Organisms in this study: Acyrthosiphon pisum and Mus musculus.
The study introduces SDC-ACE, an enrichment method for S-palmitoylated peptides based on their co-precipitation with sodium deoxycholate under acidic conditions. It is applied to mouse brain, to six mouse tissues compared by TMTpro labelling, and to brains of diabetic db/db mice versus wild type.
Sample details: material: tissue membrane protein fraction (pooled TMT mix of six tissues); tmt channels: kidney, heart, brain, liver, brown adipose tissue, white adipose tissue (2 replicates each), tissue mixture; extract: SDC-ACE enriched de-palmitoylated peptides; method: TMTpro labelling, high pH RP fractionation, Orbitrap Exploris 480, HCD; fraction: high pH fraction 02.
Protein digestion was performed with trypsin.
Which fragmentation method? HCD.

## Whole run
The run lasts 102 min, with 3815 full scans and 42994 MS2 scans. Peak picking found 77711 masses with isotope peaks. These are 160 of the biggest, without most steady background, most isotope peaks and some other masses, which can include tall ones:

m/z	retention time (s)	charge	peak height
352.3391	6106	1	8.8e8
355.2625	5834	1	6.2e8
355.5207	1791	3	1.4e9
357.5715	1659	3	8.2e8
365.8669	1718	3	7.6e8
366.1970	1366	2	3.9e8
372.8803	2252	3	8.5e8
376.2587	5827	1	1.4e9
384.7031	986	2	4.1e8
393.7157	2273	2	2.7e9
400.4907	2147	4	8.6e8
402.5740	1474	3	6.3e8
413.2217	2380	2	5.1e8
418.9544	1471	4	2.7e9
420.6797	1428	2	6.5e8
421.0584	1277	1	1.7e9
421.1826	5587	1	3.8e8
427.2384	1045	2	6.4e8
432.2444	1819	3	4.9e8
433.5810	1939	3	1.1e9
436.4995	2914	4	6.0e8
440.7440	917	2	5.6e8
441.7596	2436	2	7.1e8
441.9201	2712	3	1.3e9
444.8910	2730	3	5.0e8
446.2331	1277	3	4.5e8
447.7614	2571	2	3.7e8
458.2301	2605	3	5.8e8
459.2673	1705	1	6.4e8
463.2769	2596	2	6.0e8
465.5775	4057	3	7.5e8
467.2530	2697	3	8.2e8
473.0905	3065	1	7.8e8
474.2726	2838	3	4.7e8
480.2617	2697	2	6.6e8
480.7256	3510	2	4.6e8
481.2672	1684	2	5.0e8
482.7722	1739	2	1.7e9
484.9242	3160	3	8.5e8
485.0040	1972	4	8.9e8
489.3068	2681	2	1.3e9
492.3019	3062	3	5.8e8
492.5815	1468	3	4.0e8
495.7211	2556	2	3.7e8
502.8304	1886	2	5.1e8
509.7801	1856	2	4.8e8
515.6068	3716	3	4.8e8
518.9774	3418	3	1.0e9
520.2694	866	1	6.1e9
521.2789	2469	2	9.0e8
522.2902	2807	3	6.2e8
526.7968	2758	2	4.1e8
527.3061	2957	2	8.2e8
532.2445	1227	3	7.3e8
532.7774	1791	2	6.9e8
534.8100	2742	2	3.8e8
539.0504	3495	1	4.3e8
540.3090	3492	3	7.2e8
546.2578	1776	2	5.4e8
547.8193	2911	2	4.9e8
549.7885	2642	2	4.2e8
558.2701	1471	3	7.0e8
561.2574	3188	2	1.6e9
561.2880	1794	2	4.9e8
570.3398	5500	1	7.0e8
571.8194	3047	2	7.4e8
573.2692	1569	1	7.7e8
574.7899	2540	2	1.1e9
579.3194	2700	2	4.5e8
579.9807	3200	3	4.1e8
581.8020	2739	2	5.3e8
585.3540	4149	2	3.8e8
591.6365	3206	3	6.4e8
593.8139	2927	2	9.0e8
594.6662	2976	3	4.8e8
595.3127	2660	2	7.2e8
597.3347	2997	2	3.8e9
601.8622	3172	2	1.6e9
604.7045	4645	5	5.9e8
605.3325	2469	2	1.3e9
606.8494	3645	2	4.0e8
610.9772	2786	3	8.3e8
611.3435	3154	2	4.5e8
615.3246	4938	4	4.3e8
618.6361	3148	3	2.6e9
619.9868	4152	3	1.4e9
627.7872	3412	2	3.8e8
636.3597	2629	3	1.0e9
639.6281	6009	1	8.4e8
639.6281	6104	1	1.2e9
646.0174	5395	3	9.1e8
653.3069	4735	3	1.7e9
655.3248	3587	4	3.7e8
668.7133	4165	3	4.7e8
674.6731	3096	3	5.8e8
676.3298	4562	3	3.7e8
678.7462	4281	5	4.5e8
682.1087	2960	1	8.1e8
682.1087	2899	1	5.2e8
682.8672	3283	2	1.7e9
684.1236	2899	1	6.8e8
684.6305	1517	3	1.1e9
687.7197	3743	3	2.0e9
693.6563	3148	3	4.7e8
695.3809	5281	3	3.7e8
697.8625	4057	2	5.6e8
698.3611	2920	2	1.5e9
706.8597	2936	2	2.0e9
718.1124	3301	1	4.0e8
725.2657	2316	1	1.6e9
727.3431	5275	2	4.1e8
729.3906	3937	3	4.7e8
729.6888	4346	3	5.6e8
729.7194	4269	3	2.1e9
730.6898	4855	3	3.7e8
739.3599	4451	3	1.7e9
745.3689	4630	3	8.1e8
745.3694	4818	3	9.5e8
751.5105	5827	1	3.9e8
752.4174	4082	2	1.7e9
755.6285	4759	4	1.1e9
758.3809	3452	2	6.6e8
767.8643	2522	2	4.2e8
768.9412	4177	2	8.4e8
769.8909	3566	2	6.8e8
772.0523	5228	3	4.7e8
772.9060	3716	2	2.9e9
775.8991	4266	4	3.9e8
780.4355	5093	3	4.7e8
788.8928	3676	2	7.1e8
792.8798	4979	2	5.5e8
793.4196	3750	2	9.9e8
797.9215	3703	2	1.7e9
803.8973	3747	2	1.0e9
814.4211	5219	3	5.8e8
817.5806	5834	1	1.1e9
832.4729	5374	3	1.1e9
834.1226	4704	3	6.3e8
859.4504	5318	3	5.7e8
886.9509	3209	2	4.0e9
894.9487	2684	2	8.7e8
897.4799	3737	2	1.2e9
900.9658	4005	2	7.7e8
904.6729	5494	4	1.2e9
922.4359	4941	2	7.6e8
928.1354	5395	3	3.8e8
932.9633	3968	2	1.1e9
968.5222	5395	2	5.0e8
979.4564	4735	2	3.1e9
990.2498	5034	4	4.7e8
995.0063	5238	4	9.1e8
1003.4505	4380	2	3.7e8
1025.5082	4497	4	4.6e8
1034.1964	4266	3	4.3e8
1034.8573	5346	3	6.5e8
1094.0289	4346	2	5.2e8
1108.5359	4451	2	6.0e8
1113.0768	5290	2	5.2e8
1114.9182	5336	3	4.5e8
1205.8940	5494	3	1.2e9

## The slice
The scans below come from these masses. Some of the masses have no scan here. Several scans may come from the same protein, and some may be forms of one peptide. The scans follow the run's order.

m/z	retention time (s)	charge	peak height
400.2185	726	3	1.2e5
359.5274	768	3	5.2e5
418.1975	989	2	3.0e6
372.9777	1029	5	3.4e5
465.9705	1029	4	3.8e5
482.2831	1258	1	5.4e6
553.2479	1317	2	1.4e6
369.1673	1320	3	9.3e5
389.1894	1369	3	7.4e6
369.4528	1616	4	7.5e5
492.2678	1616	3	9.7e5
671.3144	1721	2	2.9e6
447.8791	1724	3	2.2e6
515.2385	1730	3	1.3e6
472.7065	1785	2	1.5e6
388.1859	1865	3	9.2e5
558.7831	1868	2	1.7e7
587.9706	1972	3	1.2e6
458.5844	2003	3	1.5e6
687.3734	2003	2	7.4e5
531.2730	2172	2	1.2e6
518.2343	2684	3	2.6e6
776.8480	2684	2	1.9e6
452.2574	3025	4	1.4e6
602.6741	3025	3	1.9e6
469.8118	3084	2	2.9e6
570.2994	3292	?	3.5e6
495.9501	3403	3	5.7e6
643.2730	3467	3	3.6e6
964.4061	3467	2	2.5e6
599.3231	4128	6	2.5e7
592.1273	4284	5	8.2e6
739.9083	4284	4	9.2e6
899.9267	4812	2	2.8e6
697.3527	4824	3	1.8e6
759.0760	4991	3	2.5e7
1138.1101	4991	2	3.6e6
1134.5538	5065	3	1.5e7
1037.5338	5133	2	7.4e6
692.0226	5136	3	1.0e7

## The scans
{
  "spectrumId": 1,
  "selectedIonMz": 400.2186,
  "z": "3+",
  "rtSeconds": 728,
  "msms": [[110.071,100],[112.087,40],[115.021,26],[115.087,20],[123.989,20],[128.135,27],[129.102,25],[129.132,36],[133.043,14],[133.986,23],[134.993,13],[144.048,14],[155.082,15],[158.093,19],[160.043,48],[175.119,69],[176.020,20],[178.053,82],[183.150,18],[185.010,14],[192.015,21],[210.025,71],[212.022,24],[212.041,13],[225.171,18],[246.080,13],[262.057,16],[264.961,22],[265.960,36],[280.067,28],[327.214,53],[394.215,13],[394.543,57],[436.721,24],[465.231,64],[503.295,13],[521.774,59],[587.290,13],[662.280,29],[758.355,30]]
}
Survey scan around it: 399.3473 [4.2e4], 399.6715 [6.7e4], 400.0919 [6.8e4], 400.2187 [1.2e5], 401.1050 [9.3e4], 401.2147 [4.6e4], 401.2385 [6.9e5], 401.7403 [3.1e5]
Best match: RLGPGGGGSRER (90%)
Interpreted peaks: 112.087 imm. R-NH3, 158.093 y1-NH3, 175.119 y1, 327.214 b3, 394.215 precursor-H2O+++, 394.543 precursor-NH3+++, 436.721 y9++, 465.231 y10++, 521.774 y11++, 587.290 y5-NH3, 758.355 y8-NH3

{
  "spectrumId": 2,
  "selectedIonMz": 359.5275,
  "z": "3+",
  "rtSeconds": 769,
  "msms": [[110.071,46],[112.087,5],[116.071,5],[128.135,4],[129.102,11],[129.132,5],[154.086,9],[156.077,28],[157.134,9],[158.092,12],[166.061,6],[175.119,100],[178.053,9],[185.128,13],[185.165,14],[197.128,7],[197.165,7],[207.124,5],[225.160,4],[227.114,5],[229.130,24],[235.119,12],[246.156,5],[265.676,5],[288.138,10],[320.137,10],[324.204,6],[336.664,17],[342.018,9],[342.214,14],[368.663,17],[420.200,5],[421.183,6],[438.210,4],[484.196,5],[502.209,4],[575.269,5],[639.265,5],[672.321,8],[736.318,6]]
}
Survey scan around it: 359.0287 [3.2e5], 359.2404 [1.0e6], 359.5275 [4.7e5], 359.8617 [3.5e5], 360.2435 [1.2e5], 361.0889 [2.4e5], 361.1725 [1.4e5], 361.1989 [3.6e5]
Best match: KLVPHQM(ox)AH (99%)
Interpreted peaks: 110.071 imm. H, 156.077 y1, 225.160 b2-NH3, 227.114 y2, 288.138 y5-CH4SO++, 320.137 y5++, 336.664 y6-CH4SO++, 368.663 y6++, 438.210 y4-CH4SO, 484.196 y4-H2O, 502.209 y4, 575.269 y5-CH4SO, 639.265 y5, 672.321 y6-CH4SO, 736.318 y6

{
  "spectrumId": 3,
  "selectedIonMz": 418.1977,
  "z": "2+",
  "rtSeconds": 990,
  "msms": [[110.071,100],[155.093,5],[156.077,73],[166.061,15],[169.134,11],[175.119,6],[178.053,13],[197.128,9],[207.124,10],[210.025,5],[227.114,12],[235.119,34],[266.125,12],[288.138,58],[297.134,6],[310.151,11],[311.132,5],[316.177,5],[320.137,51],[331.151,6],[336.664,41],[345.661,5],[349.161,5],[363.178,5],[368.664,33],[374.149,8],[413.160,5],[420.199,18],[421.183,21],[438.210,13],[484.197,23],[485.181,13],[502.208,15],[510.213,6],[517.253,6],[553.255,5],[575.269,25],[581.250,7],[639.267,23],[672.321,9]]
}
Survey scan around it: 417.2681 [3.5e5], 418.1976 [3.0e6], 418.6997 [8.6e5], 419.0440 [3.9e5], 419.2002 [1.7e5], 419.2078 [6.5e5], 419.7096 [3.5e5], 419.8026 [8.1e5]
Relative to scan 2, this peptide measures about 241.18 Da lighter. The peaks in common include scan 2's y1, y2, y4, y5, y5++ and y6++.
Best match: VPHQM(ox)AH (99%)
Interpreted peaks: 110.071 imm. H, 156.077 y1, 169.134 a2, 197.128 b2, 207.124 int(PH-CO), 227.114 y2, 235.119 int(PH), 266.125 int(HQ), 288.138 y5-CH4SO++, 310.151 y3-CH4SO, 316.177 b3-H2O, 320.137 y5++, 336.664 y6-CH4SO++, 363.178 int(PHQ), 368.664 y6++, 374.149 y3, 413.160 int(HQM(ox)), 438.210 y4-CH4SO, 484.197 y4-H2O, 485.181 y4-NH3, 502.208 y4, 510.213 int(PHQM(ox)), 575.269 y5-CH4SO, 581.250 int(PHQM(ox)A), 639.267 y5, 672.321 y6-CH4SO

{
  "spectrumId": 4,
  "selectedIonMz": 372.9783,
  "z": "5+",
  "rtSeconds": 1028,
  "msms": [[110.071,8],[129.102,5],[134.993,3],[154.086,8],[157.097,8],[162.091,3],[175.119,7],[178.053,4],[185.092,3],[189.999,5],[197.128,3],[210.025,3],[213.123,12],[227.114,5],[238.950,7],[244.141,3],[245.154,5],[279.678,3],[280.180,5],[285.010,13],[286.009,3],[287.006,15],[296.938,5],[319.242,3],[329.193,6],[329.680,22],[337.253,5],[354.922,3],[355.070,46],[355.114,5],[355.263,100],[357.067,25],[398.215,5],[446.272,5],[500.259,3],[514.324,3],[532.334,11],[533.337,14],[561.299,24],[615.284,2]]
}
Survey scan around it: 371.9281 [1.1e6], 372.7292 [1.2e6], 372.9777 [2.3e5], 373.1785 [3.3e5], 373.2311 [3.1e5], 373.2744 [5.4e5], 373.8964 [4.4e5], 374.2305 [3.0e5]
Best match: SRPGLC(cam)HM(ox)YKDSHTR (90%)
Interpreted peaks: 110.071 imm. H, 175.119 y1, 227.114 b2-NH3, 244.141 b2, 398.215 b4, 500.259 y4, 615.284 y5

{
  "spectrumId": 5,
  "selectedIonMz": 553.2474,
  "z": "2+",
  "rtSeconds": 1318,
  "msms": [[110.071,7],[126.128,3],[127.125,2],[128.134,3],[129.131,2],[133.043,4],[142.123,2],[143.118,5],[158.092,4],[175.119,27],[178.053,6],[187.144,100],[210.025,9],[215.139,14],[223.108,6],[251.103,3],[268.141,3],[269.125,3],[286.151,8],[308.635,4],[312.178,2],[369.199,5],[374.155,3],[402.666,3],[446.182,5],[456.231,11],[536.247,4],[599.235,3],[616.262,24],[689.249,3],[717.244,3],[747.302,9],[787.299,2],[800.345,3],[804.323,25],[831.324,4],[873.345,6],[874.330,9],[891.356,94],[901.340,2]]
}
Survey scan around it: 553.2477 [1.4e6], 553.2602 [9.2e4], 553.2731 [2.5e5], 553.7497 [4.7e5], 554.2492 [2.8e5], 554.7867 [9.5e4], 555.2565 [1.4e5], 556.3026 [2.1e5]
Best match: TLSGMC(cam)SGHR (99%)
Interpreted peaks: 110.071 imm. H, 133.043 imm. C(cam), 158.092 y1-NH3, 175.119 y1, 187.144 a2, 215.139 b2, 308.635 y5++, 312.178 y2, 369.199 y3, 374.155 y6++, 402.666 y7++, 446.182 y8++, 456.231 y4, 599.235 y5-NH3, 616.262 y5, 747.302 y6, 787.299 y7-NH3, 804.323 y7, 873.345 y8-H2O, 874.330 y8-NH3, 891.356 y8

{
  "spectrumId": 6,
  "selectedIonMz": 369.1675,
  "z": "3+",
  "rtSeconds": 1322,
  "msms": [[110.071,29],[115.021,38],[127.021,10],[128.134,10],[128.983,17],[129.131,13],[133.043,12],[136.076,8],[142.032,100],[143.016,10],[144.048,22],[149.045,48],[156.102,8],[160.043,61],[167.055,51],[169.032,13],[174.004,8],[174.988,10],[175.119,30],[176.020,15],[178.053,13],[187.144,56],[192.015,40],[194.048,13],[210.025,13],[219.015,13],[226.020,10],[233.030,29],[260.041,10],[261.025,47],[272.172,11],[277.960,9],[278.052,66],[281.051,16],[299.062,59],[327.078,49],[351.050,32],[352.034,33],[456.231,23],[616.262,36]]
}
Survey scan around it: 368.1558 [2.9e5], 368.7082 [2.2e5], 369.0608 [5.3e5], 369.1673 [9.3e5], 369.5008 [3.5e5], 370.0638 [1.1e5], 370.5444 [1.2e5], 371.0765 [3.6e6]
Same neutral mass as scan 5, at another charge and at about the same time. Shared peaks include that scan's y1, y4 and y5.
Best match: TLSGMC(cam)SGHR (90%)
Interpreted peaks: 110.071 imm. H, 133.043 imm. C(cam), 175.119 y1, 187.144 a2, 456.231 y4, 616.262 y5

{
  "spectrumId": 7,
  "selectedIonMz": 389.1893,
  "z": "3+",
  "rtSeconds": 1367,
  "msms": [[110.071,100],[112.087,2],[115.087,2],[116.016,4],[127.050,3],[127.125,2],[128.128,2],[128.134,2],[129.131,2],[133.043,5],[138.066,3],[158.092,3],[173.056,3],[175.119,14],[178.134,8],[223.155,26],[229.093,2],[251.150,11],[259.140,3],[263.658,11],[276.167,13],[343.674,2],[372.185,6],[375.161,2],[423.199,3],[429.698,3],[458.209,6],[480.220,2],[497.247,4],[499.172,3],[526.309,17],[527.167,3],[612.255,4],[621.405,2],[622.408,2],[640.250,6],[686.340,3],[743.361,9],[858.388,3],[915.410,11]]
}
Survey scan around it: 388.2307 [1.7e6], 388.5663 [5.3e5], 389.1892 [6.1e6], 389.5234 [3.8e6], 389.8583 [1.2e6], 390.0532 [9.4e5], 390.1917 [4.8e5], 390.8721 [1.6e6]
Best match: HIGDGC(cam)HLTR (99%)
Interpreted peaks: 110.071 imm. H, 112.087 imm. R-NH3, 133.043 imm. C(cam), 158.092 y1-NH3, 173.056 int(GD), 175.119 y1, 223.155 a2, 251.150 b2, 259.140 y2-NH3, 263.658 y4++, 276.167 y2, 343.674 y5++, 372.185 y6++, 423.199 b4, 429.698 y7++, 458.209 y8++, 480.220 b5, 526.309 y4, 612.255 a6, 640.250 b6, 686.340 y5, 743.361 y6, 858.388 y7, 915.410 y8

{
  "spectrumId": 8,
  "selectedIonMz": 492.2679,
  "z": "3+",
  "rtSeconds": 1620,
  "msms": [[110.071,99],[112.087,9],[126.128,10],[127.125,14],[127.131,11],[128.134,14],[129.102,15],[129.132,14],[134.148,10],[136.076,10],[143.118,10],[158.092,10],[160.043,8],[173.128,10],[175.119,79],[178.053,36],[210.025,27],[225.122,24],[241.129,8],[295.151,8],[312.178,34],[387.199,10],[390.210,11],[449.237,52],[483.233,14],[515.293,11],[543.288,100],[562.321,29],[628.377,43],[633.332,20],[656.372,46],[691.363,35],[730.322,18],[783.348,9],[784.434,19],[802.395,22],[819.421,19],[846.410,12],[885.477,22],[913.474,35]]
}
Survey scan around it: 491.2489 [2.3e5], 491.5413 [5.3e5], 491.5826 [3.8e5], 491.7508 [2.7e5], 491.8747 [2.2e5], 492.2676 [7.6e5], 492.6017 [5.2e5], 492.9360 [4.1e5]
Best match: TREVGIQEIHHR (99%)
Interpreted peaks: 110.071 imm. H, 112.087 imm. R-NH3, 158.092 y1-NH3, 175.119 y1, 225.122 y3++, 241.129 b2-NH3, 295.151 y2-NH3, 312.178 y2, 387.199 b3, 449.237 y3, 515.293 a5, 543.288 b5, 562.321 y4, 628.377 a6, 656.372 b6, 691.363 y5, 784.434 b7, 802.395 y6-NH3, 819.421 y6, 885.477 a8, 913.474 b8

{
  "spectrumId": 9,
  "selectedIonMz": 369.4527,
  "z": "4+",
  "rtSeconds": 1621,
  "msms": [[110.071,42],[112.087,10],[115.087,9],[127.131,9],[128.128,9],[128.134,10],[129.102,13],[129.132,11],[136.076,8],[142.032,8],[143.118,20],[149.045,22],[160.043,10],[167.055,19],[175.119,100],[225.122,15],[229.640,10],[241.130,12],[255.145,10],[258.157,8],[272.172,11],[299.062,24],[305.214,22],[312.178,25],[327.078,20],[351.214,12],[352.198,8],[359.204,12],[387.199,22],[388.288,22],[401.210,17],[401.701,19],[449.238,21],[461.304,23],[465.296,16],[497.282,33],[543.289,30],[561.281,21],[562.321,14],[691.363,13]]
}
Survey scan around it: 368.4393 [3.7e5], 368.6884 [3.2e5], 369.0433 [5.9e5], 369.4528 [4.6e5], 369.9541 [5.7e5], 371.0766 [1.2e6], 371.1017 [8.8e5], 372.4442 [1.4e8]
The same neutral mass as scan 8, in a different charge state and at about the same time. Recurring here: that scan's b3, b5, y1, y2, y3, y3++, y4 and y5.
Best match: TREVGIQEIHHR (99%)
Interpreted peaks: 110.071 imm. H, 112.087 imm. R-NH3, 175.119 y1, 225.122 y3++, 241.130 b2-NH3, 258.157 b2, 312.178 y2, 359.204 a3, 387.199 b3, 401.210 y6-H2O++, 401.701 y6-NH3++, 449.238 y3, 543.289 b5, 562.321 y4, 691.363 y5

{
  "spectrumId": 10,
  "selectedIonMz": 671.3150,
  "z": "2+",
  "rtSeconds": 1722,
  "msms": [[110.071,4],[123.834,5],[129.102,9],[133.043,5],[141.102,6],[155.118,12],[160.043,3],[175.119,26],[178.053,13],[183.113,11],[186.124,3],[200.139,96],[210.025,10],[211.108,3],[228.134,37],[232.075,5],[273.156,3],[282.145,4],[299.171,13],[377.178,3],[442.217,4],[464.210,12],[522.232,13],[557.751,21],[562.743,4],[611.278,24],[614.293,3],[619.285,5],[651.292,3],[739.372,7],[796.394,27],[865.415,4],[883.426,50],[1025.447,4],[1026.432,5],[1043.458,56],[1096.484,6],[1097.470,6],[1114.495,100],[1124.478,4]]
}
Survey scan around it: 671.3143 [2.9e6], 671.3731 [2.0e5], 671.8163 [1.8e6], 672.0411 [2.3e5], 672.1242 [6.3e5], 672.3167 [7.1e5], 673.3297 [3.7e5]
Best match: NIAC(cam)SGKFSSDR (99%)
Interpreted peaks: 133.043 imm. C(cam), 175.119 y1, 186.124 int(GK), 200.139 a2, 211.108 b2-NH3, 228.134 b2, 232.075 int(AC(cam)), 273.156 int(SGK), 282.145 b3-NH3, 299.171 b3, 377.178 y3, 442.217 y8++, 464.210 y4, 522.232 y9++, 557.751 y10++, 611.278 y5, 614.293 y11++, 739.372 y6, 796.394 y7, 865.415 y8-H2O, 883.426 y8, 1025.447 y9-H2O, 1026.432 y9-NH3, 1043.458 y9, 1096.484 y10-H2O, 1097.470 y10-NH3, 1114.495 y10

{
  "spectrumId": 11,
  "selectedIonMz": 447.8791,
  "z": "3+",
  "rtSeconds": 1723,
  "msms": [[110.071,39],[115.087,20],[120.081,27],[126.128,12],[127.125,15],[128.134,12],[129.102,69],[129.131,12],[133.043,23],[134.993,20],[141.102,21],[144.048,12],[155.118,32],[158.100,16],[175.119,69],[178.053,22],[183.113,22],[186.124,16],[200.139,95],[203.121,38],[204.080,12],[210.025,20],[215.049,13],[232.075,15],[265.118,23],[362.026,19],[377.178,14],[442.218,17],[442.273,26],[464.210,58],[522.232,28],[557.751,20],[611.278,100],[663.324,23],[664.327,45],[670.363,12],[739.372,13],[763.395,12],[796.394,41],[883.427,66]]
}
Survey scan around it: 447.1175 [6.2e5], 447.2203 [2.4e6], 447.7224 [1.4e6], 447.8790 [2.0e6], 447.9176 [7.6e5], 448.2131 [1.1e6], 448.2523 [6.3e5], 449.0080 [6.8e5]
Same neutral mass as scan 10, in a different charge state and at about the same time. The peaks in common include that scan's y4, y5, y6, y7, y8, y8++, y9++ and y10++.
Best match: NIAC(cam)SGKFSSDR (99%)
Interpreted peaks: 120.081 imm. F, 133.043 imm. C(cam), 175.119 y1, 186.124 int(GK), 200.139 a2, 204.080 int(AC(cam)-CO), 232.075 int(AC(cam)), 377.178 y3, 442.218 y8++, 464.210 y4, 522.232 y9++, 557.751 y10++, 611.278 y5, 739.372 y6, 796.394 y7, 883.427 y8

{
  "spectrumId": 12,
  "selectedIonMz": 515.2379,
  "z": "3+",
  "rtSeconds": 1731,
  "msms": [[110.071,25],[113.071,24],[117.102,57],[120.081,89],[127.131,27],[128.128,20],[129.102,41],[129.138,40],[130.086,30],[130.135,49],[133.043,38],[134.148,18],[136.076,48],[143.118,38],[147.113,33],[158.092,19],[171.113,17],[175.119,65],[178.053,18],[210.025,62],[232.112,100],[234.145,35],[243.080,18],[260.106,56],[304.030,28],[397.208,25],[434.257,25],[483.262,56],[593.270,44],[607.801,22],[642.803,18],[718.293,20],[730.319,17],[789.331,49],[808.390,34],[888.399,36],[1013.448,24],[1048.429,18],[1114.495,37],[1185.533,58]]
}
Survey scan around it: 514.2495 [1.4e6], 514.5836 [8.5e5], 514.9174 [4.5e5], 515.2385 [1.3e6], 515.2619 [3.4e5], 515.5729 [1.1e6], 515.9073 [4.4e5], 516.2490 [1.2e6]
Best match: VC(cam)VATC(cam)NRADYSK (99%)
Interpreted peaks: 129.102 y1-H2O, 130.086 y1-NH3, 133.043 imm. C(cam), 136.076 imm. Y, 147.113 y1, 232.112 a2, 234.145 y2, 260.106 b2, 397.208 y3, 593.270 y10++, 642.803 y11++, 1013.448 y8, 1114.495 y9, 1185.533 y10

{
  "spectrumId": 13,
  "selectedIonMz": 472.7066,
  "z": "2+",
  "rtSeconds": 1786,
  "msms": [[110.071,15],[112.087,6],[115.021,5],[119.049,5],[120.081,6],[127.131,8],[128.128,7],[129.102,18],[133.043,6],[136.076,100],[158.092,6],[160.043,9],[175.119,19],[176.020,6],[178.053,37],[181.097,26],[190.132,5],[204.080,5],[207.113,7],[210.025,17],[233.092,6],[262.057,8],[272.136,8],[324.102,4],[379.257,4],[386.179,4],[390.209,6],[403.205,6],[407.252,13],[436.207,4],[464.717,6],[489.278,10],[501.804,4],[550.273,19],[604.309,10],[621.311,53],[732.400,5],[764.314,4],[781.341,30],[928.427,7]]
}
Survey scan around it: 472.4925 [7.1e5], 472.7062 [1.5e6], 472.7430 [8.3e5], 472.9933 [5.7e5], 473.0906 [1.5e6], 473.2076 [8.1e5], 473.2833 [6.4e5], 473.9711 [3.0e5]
Best match: YC(cam)AFNNR (99%)
Interpreted peaks: 112.087 imm. R-NH3, 120.081 imm. F, 133.043 imm. C(cam), 136.076 imm. Y, 158.092 y1-NH3, 175.119 y1, 272.136 y2-NH3, 324.102 b2, 386.179 y3-NH3, 403.205 y3, 550.273 y4, 621.311 y5, 764.314 y6-NH3, 781.341 y6

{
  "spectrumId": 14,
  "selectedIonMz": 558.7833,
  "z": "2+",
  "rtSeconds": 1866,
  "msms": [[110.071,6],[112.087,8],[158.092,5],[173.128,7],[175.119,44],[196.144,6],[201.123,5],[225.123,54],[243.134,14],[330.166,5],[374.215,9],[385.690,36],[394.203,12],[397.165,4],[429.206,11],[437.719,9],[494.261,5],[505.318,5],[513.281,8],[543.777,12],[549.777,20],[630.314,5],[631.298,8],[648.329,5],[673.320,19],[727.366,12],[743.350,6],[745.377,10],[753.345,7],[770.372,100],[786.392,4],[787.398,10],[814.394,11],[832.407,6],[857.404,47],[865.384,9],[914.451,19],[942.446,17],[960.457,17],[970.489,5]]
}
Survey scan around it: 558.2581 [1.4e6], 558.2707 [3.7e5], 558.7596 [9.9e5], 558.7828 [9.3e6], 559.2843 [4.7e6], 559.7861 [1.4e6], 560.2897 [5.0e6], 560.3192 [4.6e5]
Best match: (ac)-SLSPC(cam)RAQR (99%)
Interpreted peaks: 112.087 imm. R-NH3, 158.092 y1-NH3, 173.128 int(LS-CO), 175.119 y1, 201.123 int(LS), 225.123 b2-H2O, 243.134 b2, 330.166 b3, 374.215 y3, 385.690 y6-NH3++, 394.203 y6++, 429.206 y7-NH3++, 437.719 y7++, 494.261 y8++, 549.777 precursor-H2O++, 673.320 y5-NH3, 743.350 b6, 770.372 y6-NH3, 786.392 a7, 787.398 y6, 814.394 b7, 857.404 y7-NH3, 914.451 a8, 942.446 b8, 970.489 y8-NH3

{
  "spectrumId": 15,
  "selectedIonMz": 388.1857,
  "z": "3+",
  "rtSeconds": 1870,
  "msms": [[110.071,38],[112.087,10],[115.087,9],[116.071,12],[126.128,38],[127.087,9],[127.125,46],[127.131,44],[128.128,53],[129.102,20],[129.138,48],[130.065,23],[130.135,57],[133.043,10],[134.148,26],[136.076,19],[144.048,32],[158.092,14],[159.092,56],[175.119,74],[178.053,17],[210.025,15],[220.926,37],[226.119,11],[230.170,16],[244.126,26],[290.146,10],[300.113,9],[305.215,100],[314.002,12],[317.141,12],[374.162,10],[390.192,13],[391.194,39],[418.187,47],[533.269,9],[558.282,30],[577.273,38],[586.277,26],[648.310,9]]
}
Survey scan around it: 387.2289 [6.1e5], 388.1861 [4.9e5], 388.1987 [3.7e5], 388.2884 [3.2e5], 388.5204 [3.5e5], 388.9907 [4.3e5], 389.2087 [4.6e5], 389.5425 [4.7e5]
Best match: C(cam)RTPAWTDR (99%)
Interpreted peaks: 112.087 imm. R-NH3, 133.043 a1, 158.092 y1-NH3, 159.092 imm. W, 175.119 y1, 290.146 y2, 300.113 b2-NH3, 317.141 b2, 390.192 a3, 391.194 y3, 418.187 b3, 558.282 a5, 577.273 y4, 586.277 b5, 648.310 y5

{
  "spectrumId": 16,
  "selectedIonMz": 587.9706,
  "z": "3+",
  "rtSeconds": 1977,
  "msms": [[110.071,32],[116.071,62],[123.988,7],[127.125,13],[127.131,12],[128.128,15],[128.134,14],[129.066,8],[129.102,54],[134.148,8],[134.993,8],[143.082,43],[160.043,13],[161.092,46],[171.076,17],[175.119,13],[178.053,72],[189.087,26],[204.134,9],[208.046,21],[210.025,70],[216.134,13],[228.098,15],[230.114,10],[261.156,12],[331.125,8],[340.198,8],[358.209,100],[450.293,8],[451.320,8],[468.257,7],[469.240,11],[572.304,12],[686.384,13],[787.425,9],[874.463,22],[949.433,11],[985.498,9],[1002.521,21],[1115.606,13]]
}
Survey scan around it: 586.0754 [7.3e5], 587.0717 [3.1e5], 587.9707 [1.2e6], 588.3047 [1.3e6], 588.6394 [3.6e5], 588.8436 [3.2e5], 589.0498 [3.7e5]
Best match: STGADSKIQSTVTQPGGK (99%)
Interpreted peaks: 129.102 y1-H2O, 161.092 a2, 171.076 b2-H2O, 189.087 b2, 204.134 y2, 228.098 b3-H2O, 230.114 int(TGA), 261.156 y3, 331.125 int(GADS), 340.198 y4-H2O, 358.209 y4, 469.240 y5-NH3, 686.384 y7, 787.425 y8, 874.463 y9, 985.498 y10-NH3, 1002.521 y10, 1115.606 y11

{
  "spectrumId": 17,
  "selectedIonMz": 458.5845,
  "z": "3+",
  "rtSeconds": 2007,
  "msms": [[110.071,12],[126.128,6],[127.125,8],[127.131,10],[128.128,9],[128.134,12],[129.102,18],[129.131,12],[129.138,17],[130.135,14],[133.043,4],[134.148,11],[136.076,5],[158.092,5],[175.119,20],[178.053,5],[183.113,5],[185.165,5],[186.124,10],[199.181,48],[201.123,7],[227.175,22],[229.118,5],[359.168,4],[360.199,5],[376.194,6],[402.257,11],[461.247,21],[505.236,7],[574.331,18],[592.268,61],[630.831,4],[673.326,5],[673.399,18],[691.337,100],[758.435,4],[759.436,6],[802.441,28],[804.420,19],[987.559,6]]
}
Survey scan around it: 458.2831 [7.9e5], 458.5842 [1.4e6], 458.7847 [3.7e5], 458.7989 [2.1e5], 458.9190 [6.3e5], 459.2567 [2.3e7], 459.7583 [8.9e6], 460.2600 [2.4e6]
Best match: IDGTGKEVITANR (99%)
Interpreted peaks: 158.092 y1-NH3, 175.119 y1, 201.123 a2, 229.118 b2, 360.199 y3, 461.247 y4, 574.331 y5, 630.831 y12++, 673.399 y6, 802.441 y7, 987.559 y9

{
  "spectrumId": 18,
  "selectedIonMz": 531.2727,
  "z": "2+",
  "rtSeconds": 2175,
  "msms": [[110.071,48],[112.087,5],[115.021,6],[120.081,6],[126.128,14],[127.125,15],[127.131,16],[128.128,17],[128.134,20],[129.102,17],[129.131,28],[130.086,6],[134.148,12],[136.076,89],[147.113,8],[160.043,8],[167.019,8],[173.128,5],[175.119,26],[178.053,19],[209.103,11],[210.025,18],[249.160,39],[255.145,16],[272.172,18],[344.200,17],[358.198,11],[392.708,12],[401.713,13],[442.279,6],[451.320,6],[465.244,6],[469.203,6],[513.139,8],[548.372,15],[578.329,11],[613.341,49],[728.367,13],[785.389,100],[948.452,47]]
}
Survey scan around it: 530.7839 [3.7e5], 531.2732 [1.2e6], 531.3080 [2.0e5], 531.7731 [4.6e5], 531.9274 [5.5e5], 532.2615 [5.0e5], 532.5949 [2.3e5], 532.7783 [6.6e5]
Best match: IYGDGNAVPR (99%)
Interpreted peaks: 112.087 imm. R-NH3, 136.076 imm. Y, 175.119 y1, 249.160 a2, 255.145 y2-NH3, 272.172 y2, 442.279 y4, 613.341 y6, 728.367 y7, 785.389 y8, 948.452 y9

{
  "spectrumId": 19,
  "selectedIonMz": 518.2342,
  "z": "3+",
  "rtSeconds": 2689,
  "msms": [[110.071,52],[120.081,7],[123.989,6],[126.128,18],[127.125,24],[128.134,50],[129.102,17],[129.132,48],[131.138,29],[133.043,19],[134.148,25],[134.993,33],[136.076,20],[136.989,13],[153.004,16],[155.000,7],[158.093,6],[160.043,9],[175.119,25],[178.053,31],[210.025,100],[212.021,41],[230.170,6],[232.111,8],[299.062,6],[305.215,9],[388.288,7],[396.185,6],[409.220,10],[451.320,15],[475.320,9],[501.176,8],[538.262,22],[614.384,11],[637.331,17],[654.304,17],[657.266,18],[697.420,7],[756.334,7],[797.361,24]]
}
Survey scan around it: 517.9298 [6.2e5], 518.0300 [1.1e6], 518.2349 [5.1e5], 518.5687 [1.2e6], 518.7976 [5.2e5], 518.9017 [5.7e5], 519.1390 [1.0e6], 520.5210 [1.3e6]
Best match: HSM(ox)EVGVC(cam)VEAYR (99%)
Interpreted peaks: 110.071 imm. H, 133.043 imm. C(cam), 136.076 imm. Y, 158.093 y1-NH3, 175.119 y1, 409.220 y3, 501.176 b4, 538.262 y4, 637.331 y5, 657.266 b6, 756.334 b7, 797.361 y6

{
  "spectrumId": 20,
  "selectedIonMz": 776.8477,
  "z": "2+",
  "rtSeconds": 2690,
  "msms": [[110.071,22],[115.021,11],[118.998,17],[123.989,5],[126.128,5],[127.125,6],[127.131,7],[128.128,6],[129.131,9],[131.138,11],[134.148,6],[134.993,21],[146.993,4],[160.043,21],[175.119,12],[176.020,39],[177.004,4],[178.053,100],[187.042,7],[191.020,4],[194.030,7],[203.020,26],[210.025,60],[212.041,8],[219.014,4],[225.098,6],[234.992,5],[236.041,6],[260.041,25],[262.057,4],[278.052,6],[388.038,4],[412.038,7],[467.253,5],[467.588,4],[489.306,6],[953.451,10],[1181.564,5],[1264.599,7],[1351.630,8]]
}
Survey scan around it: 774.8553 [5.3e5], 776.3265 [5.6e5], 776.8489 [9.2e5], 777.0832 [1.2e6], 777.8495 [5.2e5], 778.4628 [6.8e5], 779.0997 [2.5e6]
Best match: HSM(ox)EVGVC(cam)VEAYR (90%)
Interpreted peaks: 110.071 imm. H, 175.119 y1, 225.098 b2, 953.451 y8, 1181.564 y10, 1264.599 y11-CH4SO, 1351.630 y12-CH4SO

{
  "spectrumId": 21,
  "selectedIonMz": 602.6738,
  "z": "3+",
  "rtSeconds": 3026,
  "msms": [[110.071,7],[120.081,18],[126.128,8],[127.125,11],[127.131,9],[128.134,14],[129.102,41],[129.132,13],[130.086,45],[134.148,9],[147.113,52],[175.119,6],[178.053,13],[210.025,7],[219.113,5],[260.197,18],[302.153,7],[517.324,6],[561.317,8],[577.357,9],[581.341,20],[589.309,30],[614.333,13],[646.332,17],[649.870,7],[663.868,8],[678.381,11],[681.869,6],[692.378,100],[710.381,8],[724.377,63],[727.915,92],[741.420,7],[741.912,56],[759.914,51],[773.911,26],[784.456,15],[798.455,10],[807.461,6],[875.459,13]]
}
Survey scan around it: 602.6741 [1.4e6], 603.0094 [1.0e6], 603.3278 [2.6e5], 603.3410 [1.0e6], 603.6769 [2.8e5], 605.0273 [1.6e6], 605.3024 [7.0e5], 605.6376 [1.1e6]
Best match: FAVRDM(ox)RQTVAVGVIK (90%)
Interpreted peaks: 120.081 imm. F, 129.102 y1-H2O, 130.086 y1-NH3, 147.113 y1, 219.113 b2, 260.197 y2, 561.317 a5, 581.341 precursor-CH4SO+++, 589.309 b5, 646.332 b11++, 724.377 b13++, 773.911 b14++

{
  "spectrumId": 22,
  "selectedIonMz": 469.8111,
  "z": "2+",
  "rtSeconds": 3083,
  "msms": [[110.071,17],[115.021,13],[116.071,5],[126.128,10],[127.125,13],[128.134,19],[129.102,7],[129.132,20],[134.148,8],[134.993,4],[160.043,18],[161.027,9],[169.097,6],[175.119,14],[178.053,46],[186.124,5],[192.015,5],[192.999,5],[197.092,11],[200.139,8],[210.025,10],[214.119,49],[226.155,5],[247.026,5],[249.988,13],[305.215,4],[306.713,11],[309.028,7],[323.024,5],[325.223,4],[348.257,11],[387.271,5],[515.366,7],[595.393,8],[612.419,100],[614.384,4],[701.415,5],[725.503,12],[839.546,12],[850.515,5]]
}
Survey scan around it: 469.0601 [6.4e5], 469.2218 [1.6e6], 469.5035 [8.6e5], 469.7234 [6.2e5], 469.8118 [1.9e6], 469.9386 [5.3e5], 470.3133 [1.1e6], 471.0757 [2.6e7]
Best match: VNIPKVLR (99%)
Interpreted peaks: 175.119 y1, 186.124 a2, 197.092 b2-NH3, 214.119 b2, 226.155 int(PK), 306.713 y5++, 325.223 int(PKV), 387.271 y3, 515.366 y4, 595.393 y5-NH3, 612.419 y5, 725.503 y6, 839.546 y7

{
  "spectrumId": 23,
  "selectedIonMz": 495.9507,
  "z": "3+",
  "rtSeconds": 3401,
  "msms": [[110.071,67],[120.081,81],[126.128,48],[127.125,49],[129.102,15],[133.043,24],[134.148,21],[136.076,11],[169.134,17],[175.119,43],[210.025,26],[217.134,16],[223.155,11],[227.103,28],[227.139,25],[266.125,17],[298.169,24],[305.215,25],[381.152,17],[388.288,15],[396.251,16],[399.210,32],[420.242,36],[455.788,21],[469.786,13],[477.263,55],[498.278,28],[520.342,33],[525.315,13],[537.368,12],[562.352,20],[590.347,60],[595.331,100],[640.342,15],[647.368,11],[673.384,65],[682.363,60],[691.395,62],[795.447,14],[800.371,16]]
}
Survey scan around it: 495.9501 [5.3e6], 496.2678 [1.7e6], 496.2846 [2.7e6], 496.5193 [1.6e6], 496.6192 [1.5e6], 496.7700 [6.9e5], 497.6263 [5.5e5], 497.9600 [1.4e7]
Best match: FRNGLTLSPVSHR isolated at M+2 (80%); or FRN(deam)GLTLSPVSHR isolated at M+1 (10%)
Either deamidation, or the instrument picked a heavier isotope.
Interpreted peaks under the best match: 110.071 imm. H, 120.081 imm. F, 175.119 y1, 298.169 y5++, 399.210 y3, 498.278 y4, 595.331 y5, 682.363 y6, 795.447 y7

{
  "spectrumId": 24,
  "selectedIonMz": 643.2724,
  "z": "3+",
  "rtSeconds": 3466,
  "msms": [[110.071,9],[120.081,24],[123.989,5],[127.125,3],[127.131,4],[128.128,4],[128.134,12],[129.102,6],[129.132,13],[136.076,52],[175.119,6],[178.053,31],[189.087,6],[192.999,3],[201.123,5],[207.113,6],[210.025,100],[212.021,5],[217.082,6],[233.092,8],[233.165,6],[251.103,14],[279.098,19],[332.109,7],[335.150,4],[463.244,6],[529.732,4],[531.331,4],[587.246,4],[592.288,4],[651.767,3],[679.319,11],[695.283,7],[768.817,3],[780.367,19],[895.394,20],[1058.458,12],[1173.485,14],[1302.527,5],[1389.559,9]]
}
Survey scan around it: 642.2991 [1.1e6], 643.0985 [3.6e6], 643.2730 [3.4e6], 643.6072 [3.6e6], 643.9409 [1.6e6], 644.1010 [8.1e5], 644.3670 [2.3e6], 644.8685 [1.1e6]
Best match: YDLFSEDYDTSEKC(cam)R (99%)
Interpreted peaks: 120.081 imm. F, 136.076 imm. Y, 175.119 y1, 189.087 int(TS), 217.082 int(SE), 251.103 a2, 279.098 b2, 332.109 int(SED), 335.150 y2, 463.244 y3, 529.732 y8++, 587.246 y9++, 592.288 y4, 651.767 y10++, 679.319 y5, 695.283 y11++, 768.817 y12++, 780.367 y6, 895.394 y7, 1058.458 y8, 1173.485 y9, 1302.527 y10, 1389.559 y11

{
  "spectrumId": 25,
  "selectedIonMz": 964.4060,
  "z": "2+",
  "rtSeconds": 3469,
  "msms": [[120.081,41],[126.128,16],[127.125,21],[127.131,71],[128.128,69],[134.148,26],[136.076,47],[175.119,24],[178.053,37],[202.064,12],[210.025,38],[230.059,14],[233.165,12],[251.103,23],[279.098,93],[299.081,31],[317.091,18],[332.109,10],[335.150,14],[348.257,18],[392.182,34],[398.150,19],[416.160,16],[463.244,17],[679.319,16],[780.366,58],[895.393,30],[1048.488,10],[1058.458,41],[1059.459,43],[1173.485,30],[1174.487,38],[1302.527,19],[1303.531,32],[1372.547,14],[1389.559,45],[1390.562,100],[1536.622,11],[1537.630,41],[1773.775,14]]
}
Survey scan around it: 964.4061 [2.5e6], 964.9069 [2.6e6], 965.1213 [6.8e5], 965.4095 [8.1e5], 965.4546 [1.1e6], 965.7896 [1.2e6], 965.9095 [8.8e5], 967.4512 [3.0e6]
The same neutral mass as scan 24, in a different charge state and at about the same time. Shared peaks include that scan's y3, y5, y6, y7, y8, y9, y10 and y11.
Best match: YDLFSEDYDTSEKC(cam)R (99%)
Interpreted peaks: 120.081 imm. F, 136.076 imm. Y, 175.119 y1, 251.103 a2, 279.098 b2, 332.109 int(SED), 335.150 y2, 392.182 b3, 463.244 y3, 679.319 y5, 780.366 y6, 895.393 y7, 1058.458 y8, 1059.459 y8 M+1, 1173.485 y9, 1174.487 y9 M+1, 1302.527 y10, 1389.559 y11, 1536.622 y12

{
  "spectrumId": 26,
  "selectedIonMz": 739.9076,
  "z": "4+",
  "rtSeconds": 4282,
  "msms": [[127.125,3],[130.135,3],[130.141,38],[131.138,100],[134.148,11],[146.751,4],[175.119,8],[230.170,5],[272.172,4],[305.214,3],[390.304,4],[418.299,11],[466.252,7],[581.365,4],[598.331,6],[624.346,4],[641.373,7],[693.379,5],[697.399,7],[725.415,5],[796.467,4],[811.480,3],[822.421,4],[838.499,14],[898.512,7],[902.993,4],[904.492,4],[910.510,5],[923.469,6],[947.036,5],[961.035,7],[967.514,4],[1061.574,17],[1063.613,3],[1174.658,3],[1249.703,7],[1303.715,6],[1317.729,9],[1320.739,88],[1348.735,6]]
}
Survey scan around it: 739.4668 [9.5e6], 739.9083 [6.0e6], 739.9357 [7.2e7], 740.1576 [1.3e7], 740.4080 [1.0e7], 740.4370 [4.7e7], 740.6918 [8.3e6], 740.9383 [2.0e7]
Best match: VNRIDVVNLEGNQRVTLITENLGHPR (99%)
Interpreted peaks: 175.119 y1, 272.172 y2, 466.252 y4, 598.331 b5, 693.379 y6, 697.399 b6, 796.467 b7, 822.421 y7, 902.993 y16++, 904.492 b16++, 910.510 b8, 923.469 y8, 961.035 b17++, 967.514 y17++

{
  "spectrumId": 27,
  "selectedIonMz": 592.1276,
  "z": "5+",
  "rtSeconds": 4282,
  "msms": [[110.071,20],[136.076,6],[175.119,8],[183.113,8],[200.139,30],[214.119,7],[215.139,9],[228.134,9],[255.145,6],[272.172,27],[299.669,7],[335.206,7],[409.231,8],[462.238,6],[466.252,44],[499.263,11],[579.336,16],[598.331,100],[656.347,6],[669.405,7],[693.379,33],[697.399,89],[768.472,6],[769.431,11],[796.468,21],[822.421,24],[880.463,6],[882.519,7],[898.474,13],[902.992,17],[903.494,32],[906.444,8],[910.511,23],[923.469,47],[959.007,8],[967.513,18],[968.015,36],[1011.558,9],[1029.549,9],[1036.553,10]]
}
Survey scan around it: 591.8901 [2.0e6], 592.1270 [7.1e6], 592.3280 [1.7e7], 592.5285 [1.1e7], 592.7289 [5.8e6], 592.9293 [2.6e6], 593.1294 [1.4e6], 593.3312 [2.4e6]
The same neutral mass as scan 26, at another charge and at about the same time. Shared peaks include that scan's y1, y2, y4, y6, y7, y8, y16++ and y17++.
Best match: VNRIDVVNLEGNQRVTLITENLGHPR (99%)
Interpreted peaks: 110.071 imm. H, 175.119 y1, 200.139 int(NL-CO), 214.119 b2, 215.139 int(TL), 228.134 int(NL), 255.145 y2-NH3, 272.172 y2, 299.669 b5++, 409.231 y3, 462.238 y8++, 466.252 y4, 499.263 int(NRID), 579.336 y5, 598.331 b5, 669.405 a6, 693.379 y6, 697.399 b6, 768.472 a7, 796.468 b7, 822.421 y7, 882.519 a8, 902.992 y16++, 903.494 y16++ M+1, 906.444 y8-NH3, 910.511 b8, 923.469 y8, 959.007 y17-NH3++, 967.513 y17++, 968.015 y17++ M+1, 1036.553 y9

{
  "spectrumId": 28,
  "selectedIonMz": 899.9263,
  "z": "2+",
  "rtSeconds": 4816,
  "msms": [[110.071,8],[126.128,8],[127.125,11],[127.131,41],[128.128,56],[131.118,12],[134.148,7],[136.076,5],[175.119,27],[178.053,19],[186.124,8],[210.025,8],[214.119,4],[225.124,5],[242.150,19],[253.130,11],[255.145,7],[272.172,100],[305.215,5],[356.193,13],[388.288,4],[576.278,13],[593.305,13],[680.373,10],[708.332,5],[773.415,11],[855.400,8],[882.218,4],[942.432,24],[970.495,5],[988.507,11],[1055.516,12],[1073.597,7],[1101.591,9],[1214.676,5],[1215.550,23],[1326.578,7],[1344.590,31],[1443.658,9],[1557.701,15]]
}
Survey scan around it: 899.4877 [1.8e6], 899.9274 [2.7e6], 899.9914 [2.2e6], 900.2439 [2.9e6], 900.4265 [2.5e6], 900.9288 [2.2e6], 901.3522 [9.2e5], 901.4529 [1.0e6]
Best match: LQNVEC(cam)LSFDW(diox)ISR (85%); or something unlisted (15%)
Interpreted peaks: 175.119 y1, 225.124 b2-NH3, 242.150 b2, 356.193 b3, 576.278 y4-NH3, 593.305 y4, 708.332 y5, 855.400 y6, 942.432 y7, 1055.516 y8, 1215.550 y9, 1326.578 y10-H2O, 1344.590 y10, 1443.658 y11, 1557.701 y12

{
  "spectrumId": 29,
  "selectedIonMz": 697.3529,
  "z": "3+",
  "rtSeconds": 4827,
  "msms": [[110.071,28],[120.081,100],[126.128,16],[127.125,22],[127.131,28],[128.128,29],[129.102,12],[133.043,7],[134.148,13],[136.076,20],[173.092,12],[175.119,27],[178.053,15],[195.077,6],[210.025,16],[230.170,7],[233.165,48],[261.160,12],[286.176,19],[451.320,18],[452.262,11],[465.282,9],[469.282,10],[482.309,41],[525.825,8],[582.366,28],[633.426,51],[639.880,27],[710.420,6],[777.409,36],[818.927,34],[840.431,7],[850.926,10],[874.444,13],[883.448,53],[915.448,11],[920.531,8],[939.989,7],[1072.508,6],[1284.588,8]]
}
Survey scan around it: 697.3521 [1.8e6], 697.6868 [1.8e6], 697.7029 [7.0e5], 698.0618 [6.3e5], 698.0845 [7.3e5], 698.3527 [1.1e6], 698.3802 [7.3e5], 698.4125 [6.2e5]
Best match: FLEM(ox)C(cam)DDLLARVEPPLR (99%)
Interpreted peaks: 120.081 imm. F, 133.043 imm. C(cam), 175.119 y1, 233.165 a2, 261.160 b2, 465.282 y4-NH3, 469.282 y8++, 482.309 y4, 525.825 y9++, 582.366 y10++, 639.880 y11++, 710.420 y6, 777.409 y13++, 818.927 y14-CH4SO++, 850.926 y14++, 883.448 y15-CH4SO++, 915.448 y15++, 920.531 y8-NH3

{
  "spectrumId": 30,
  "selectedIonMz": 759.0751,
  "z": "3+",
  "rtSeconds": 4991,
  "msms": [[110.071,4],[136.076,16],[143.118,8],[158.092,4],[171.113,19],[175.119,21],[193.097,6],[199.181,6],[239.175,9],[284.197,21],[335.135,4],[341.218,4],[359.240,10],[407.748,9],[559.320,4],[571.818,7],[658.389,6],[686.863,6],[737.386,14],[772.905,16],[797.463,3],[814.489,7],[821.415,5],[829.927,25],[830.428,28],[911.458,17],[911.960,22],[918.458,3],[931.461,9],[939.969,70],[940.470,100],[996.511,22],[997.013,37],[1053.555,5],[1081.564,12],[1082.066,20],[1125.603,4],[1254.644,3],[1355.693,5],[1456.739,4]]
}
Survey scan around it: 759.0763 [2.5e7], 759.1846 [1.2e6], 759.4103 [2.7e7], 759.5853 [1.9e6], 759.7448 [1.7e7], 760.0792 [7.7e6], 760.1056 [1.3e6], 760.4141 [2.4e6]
Best match: IGLLGYNATTENVDRVAEALR (99%)
Interpreted peaks: 136.076 imm. Y, 143.118 a2, 158.092 y1-NH3, 171.113 b2, 175.119 y1, 284.197 b3, 335.135 int(GYN), 341.218 int(GLLG), 359.240 y3, 407.748 y7++, 559.320 y5, 571.818 y10++, 658.389 y6, 686.863 y12++, 737.386 y13++, 772.905 y14++, 797.463 y7-NH3, 814.489 y7, 821.415 y15-NH3++, 829.927 y15++, 830.428 y15++ M+1, 911.458 y16++, 911.960 y16++ M+1, 931.461 y17-NH3++, 939.969 y17++, 940.470 y17++ M+1, 996.511 y18++, 997.013 y18++ M+1, 1081.564 y20++, 1082.066 y20++ M+1, 1125.603 y10-NH3, 1254.644 y11-NH3, 1355.693 y12-NH3, 1456.739 y13-NH3

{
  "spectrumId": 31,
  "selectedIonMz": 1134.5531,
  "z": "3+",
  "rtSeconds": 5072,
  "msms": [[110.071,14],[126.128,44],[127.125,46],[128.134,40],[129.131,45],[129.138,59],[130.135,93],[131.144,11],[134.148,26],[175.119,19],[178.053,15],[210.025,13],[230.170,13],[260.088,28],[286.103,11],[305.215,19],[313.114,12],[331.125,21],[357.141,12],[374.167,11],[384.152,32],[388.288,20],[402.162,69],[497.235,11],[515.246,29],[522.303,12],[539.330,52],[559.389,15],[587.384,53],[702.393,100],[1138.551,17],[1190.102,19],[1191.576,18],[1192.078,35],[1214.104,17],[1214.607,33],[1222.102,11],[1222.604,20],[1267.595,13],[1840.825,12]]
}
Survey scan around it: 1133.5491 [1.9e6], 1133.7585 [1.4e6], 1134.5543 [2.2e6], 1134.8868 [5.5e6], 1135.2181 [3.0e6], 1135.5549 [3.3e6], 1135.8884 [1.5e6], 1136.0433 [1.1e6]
Best match: FLKSGDAAIVDM(ox)VPGKPMC(cam)VESFSDYPPLGR isolated at M+2 (25%); or FLKSGDAAIVDMVPGKPM(ox)C(cam)VESFSDYPPLGR isolated at M+2 (15%); or FLKSGDAAIVDMVP(ox)GKPMC(cam)VESFSDYPPLGR isolated at M+2 (15%); or something unlisted (45%)
Localization is not certain.
Interpreted peaks under the best match: 175.119 y1, 522.303 y5-NH3, 539.330 y5, 702.393 y6, 1138.551 y10, 1267.595 y11

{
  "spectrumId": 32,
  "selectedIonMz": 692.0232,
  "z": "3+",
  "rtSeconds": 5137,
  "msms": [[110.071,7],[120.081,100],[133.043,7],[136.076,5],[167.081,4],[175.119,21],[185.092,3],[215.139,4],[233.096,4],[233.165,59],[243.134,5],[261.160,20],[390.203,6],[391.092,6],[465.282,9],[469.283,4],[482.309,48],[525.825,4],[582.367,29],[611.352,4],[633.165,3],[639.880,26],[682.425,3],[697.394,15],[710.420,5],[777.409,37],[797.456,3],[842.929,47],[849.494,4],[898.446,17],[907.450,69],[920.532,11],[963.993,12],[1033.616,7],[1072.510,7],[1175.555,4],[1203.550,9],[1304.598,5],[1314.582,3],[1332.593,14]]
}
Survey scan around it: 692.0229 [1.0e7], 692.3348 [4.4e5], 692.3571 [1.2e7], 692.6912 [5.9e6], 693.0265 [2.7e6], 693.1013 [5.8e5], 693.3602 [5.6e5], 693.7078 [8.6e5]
Against scan 29, this peptide measures about 15.99 Da lighter. Shared peaks include that scan's y1, y4, y6, y8++, y9++, y10++, y11++ and y13++. Shifted by that mass, divided by the ion's charge: that scan's y14++ to 842.929, y15++ to 907.450.
Best match: FLEMC(cam)DDLLARVEPPLR (99%)
Interpreted peaks: 120.081 imm. F, 133.043 imm. C(cam), 175.119 y1, 215.139 int(LE-CO), 233.165 a2, 243.134 int(LE), 261.160 b2, 390.203 b3, 391.092 int(C(cam)DD), 465.282 y4-NH3, 469.283 y8++, 482.309 y4, 525.825 y9++, 582.367 y10++, 611.352 y5, 639.880 y11++, 697.394 y12++, 710.420 y6, 777.409 y13++, 842.929 y14++, 849.494 y7-NH3, 898.446 y15-H2O++, 907.450 y15++, 920.532 y8-NH3, 963.993 y16++, 1033.616 y9-NH3

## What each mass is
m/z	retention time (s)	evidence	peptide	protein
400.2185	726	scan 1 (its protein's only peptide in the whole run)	RLGPGGGGSRER	Tmem11 (rests on one peptide)
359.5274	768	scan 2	KLVPHQM(ox)AH	Cox5b
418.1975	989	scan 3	VPHQM(ox)AH	Cox5b
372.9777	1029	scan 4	SRPGLC(cam)HM(ox)YKDSHTR	Mbp
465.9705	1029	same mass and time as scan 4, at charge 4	SRPGLC(cam)HM(ox)YKDSHTR	Mbp
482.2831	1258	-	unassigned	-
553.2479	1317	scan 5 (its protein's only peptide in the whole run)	TLSGMC(cam)SGHR	Unc45b (rests on one peptide)
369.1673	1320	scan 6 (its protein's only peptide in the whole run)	TLSGMC(cam)SGHR	Unc45b (rests on one peptide)
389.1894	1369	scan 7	HIGDGC(cam)HLTR	Tmt1b
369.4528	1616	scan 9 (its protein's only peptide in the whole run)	TREVGIQEIHHR	Elp3 (rests on one peptide)
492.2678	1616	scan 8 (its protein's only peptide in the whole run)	TREVGIQEIHHR	Elp3 (rests on one peptide)
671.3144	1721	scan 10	NIAC(cam)SGKFSSDR	Pygb
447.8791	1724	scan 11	NIAC(cam)SGKFSSDR	Pygb
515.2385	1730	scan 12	VC(cam)VATC(cam)NRADYSK	Gne
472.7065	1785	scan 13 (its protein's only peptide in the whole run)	YC(cam)AFNNR	Gimap3 (or a close relative) (rests on one peptide)
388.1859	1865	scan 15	C(cam)RTPAWTDR	Synj1 (or a close relative)
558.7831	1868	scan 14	(ac)-SLSPC(cam)RAQR	-
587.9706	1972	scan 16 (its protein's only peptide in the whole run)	STGADSKIQSTVTQPGGK	Nomo1 (rests on one peptide)
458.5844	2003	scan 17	IDGTGKEVITANR	Lrp2
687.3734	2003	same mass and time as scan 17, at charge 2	IDGTGKEVITANR	Lrp2
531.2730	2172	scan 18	IYGDGNAVPR	Gne
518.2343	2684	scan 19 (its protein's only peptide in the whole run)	HSM(ox)EVGVC(cam)VEAYR	Acot11 (rests on one peptide)
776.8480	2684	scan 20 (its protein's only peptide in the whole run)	HSM(ox)EVGVC(cam)VEAYR	Acot11 (rests on one peptide)
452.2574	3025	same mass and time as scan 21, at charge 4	FAVRDM(ox)RQTVAVGVIK	Eef1a1 (or a close relative)
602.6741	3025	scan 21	FAVRDM(ox)RQTVAVGVIK	Eef1a1 (or a close relative)
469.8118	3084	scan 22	VNIPKVLR	Cltc
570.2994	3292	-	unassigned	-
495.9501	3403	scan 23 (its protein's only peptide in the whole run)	FRNGLTLSPVSHR isolated at M+2 (uncertain)	Cyp2j6 (rests on one peptide)
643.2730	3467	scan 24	YDLFSEDYDTSEKC(cam)R	Synj1
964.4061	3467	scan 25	YDLFSEDYDTSEKC(cam)R	Synj1
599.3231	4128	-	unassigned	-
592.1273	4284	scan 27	VNRIDVVNLEGNQRVTLITENLGHPR	Lrp2
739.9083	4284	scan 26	VNRIDVVNLEGNQRVTLITENLGHPR	Lrp2
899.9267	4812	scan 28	LQNVEC(cam)LSFDW(diox)ISR	Lrp2
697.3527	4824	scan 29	FLEM(ox)C(cam)DDLLARVEPPLR	Hspa4
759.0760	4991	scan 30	IGLLGYNATTENVDRVAEALR	Agxt
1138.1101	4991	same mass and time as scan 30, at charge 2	IGLLGYNATTENVDRVAEALR	Agxt
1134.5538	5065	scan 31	FLKSGDAAIVDM(ox)VPGKPMC(cam)VESFSDYPPLGR isolated at M+2 (only a guess)	Eef1a1, if the peptide is right
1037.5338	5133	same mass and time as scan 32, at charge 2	FLEMC(cam)DDLLARVEPPLR	Hspa4
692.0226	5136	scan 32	FLEMC(cam)DDLLARVEPPLR	Hspa4

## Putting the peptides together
- Scans 2 and 3: 2 peptides of Cytochrome c oxidase subunit 5B, mitochondrial (Cox5b, P19536). These scans cover residues 120-128 of its 128 residues.
- Scans 12 and 18: 2 peptides of Bifunctional UDP-N-acetylglucosamine 2-epimerase/N-acetylmannosamine kinase (Gne, Q91WG8). These scans cover residues 12-24 and 360-369 of its 722 residues.
- Scans 15, 24 and 25: 2 peptides of Synaptojanin-1 (Synj1, Q8CHC4). These scans cover residues 786-807 of its 1574 residues. 1 of the peptides could also come from a close relative.
- Scans 17, 26, 27 and 28: 3 peptides of Low-density lipoprotein receptor-related protein 2 (Lrp2, A2ARV4). These scans cover residues 487-512 and 769-795 of its 4660 residues.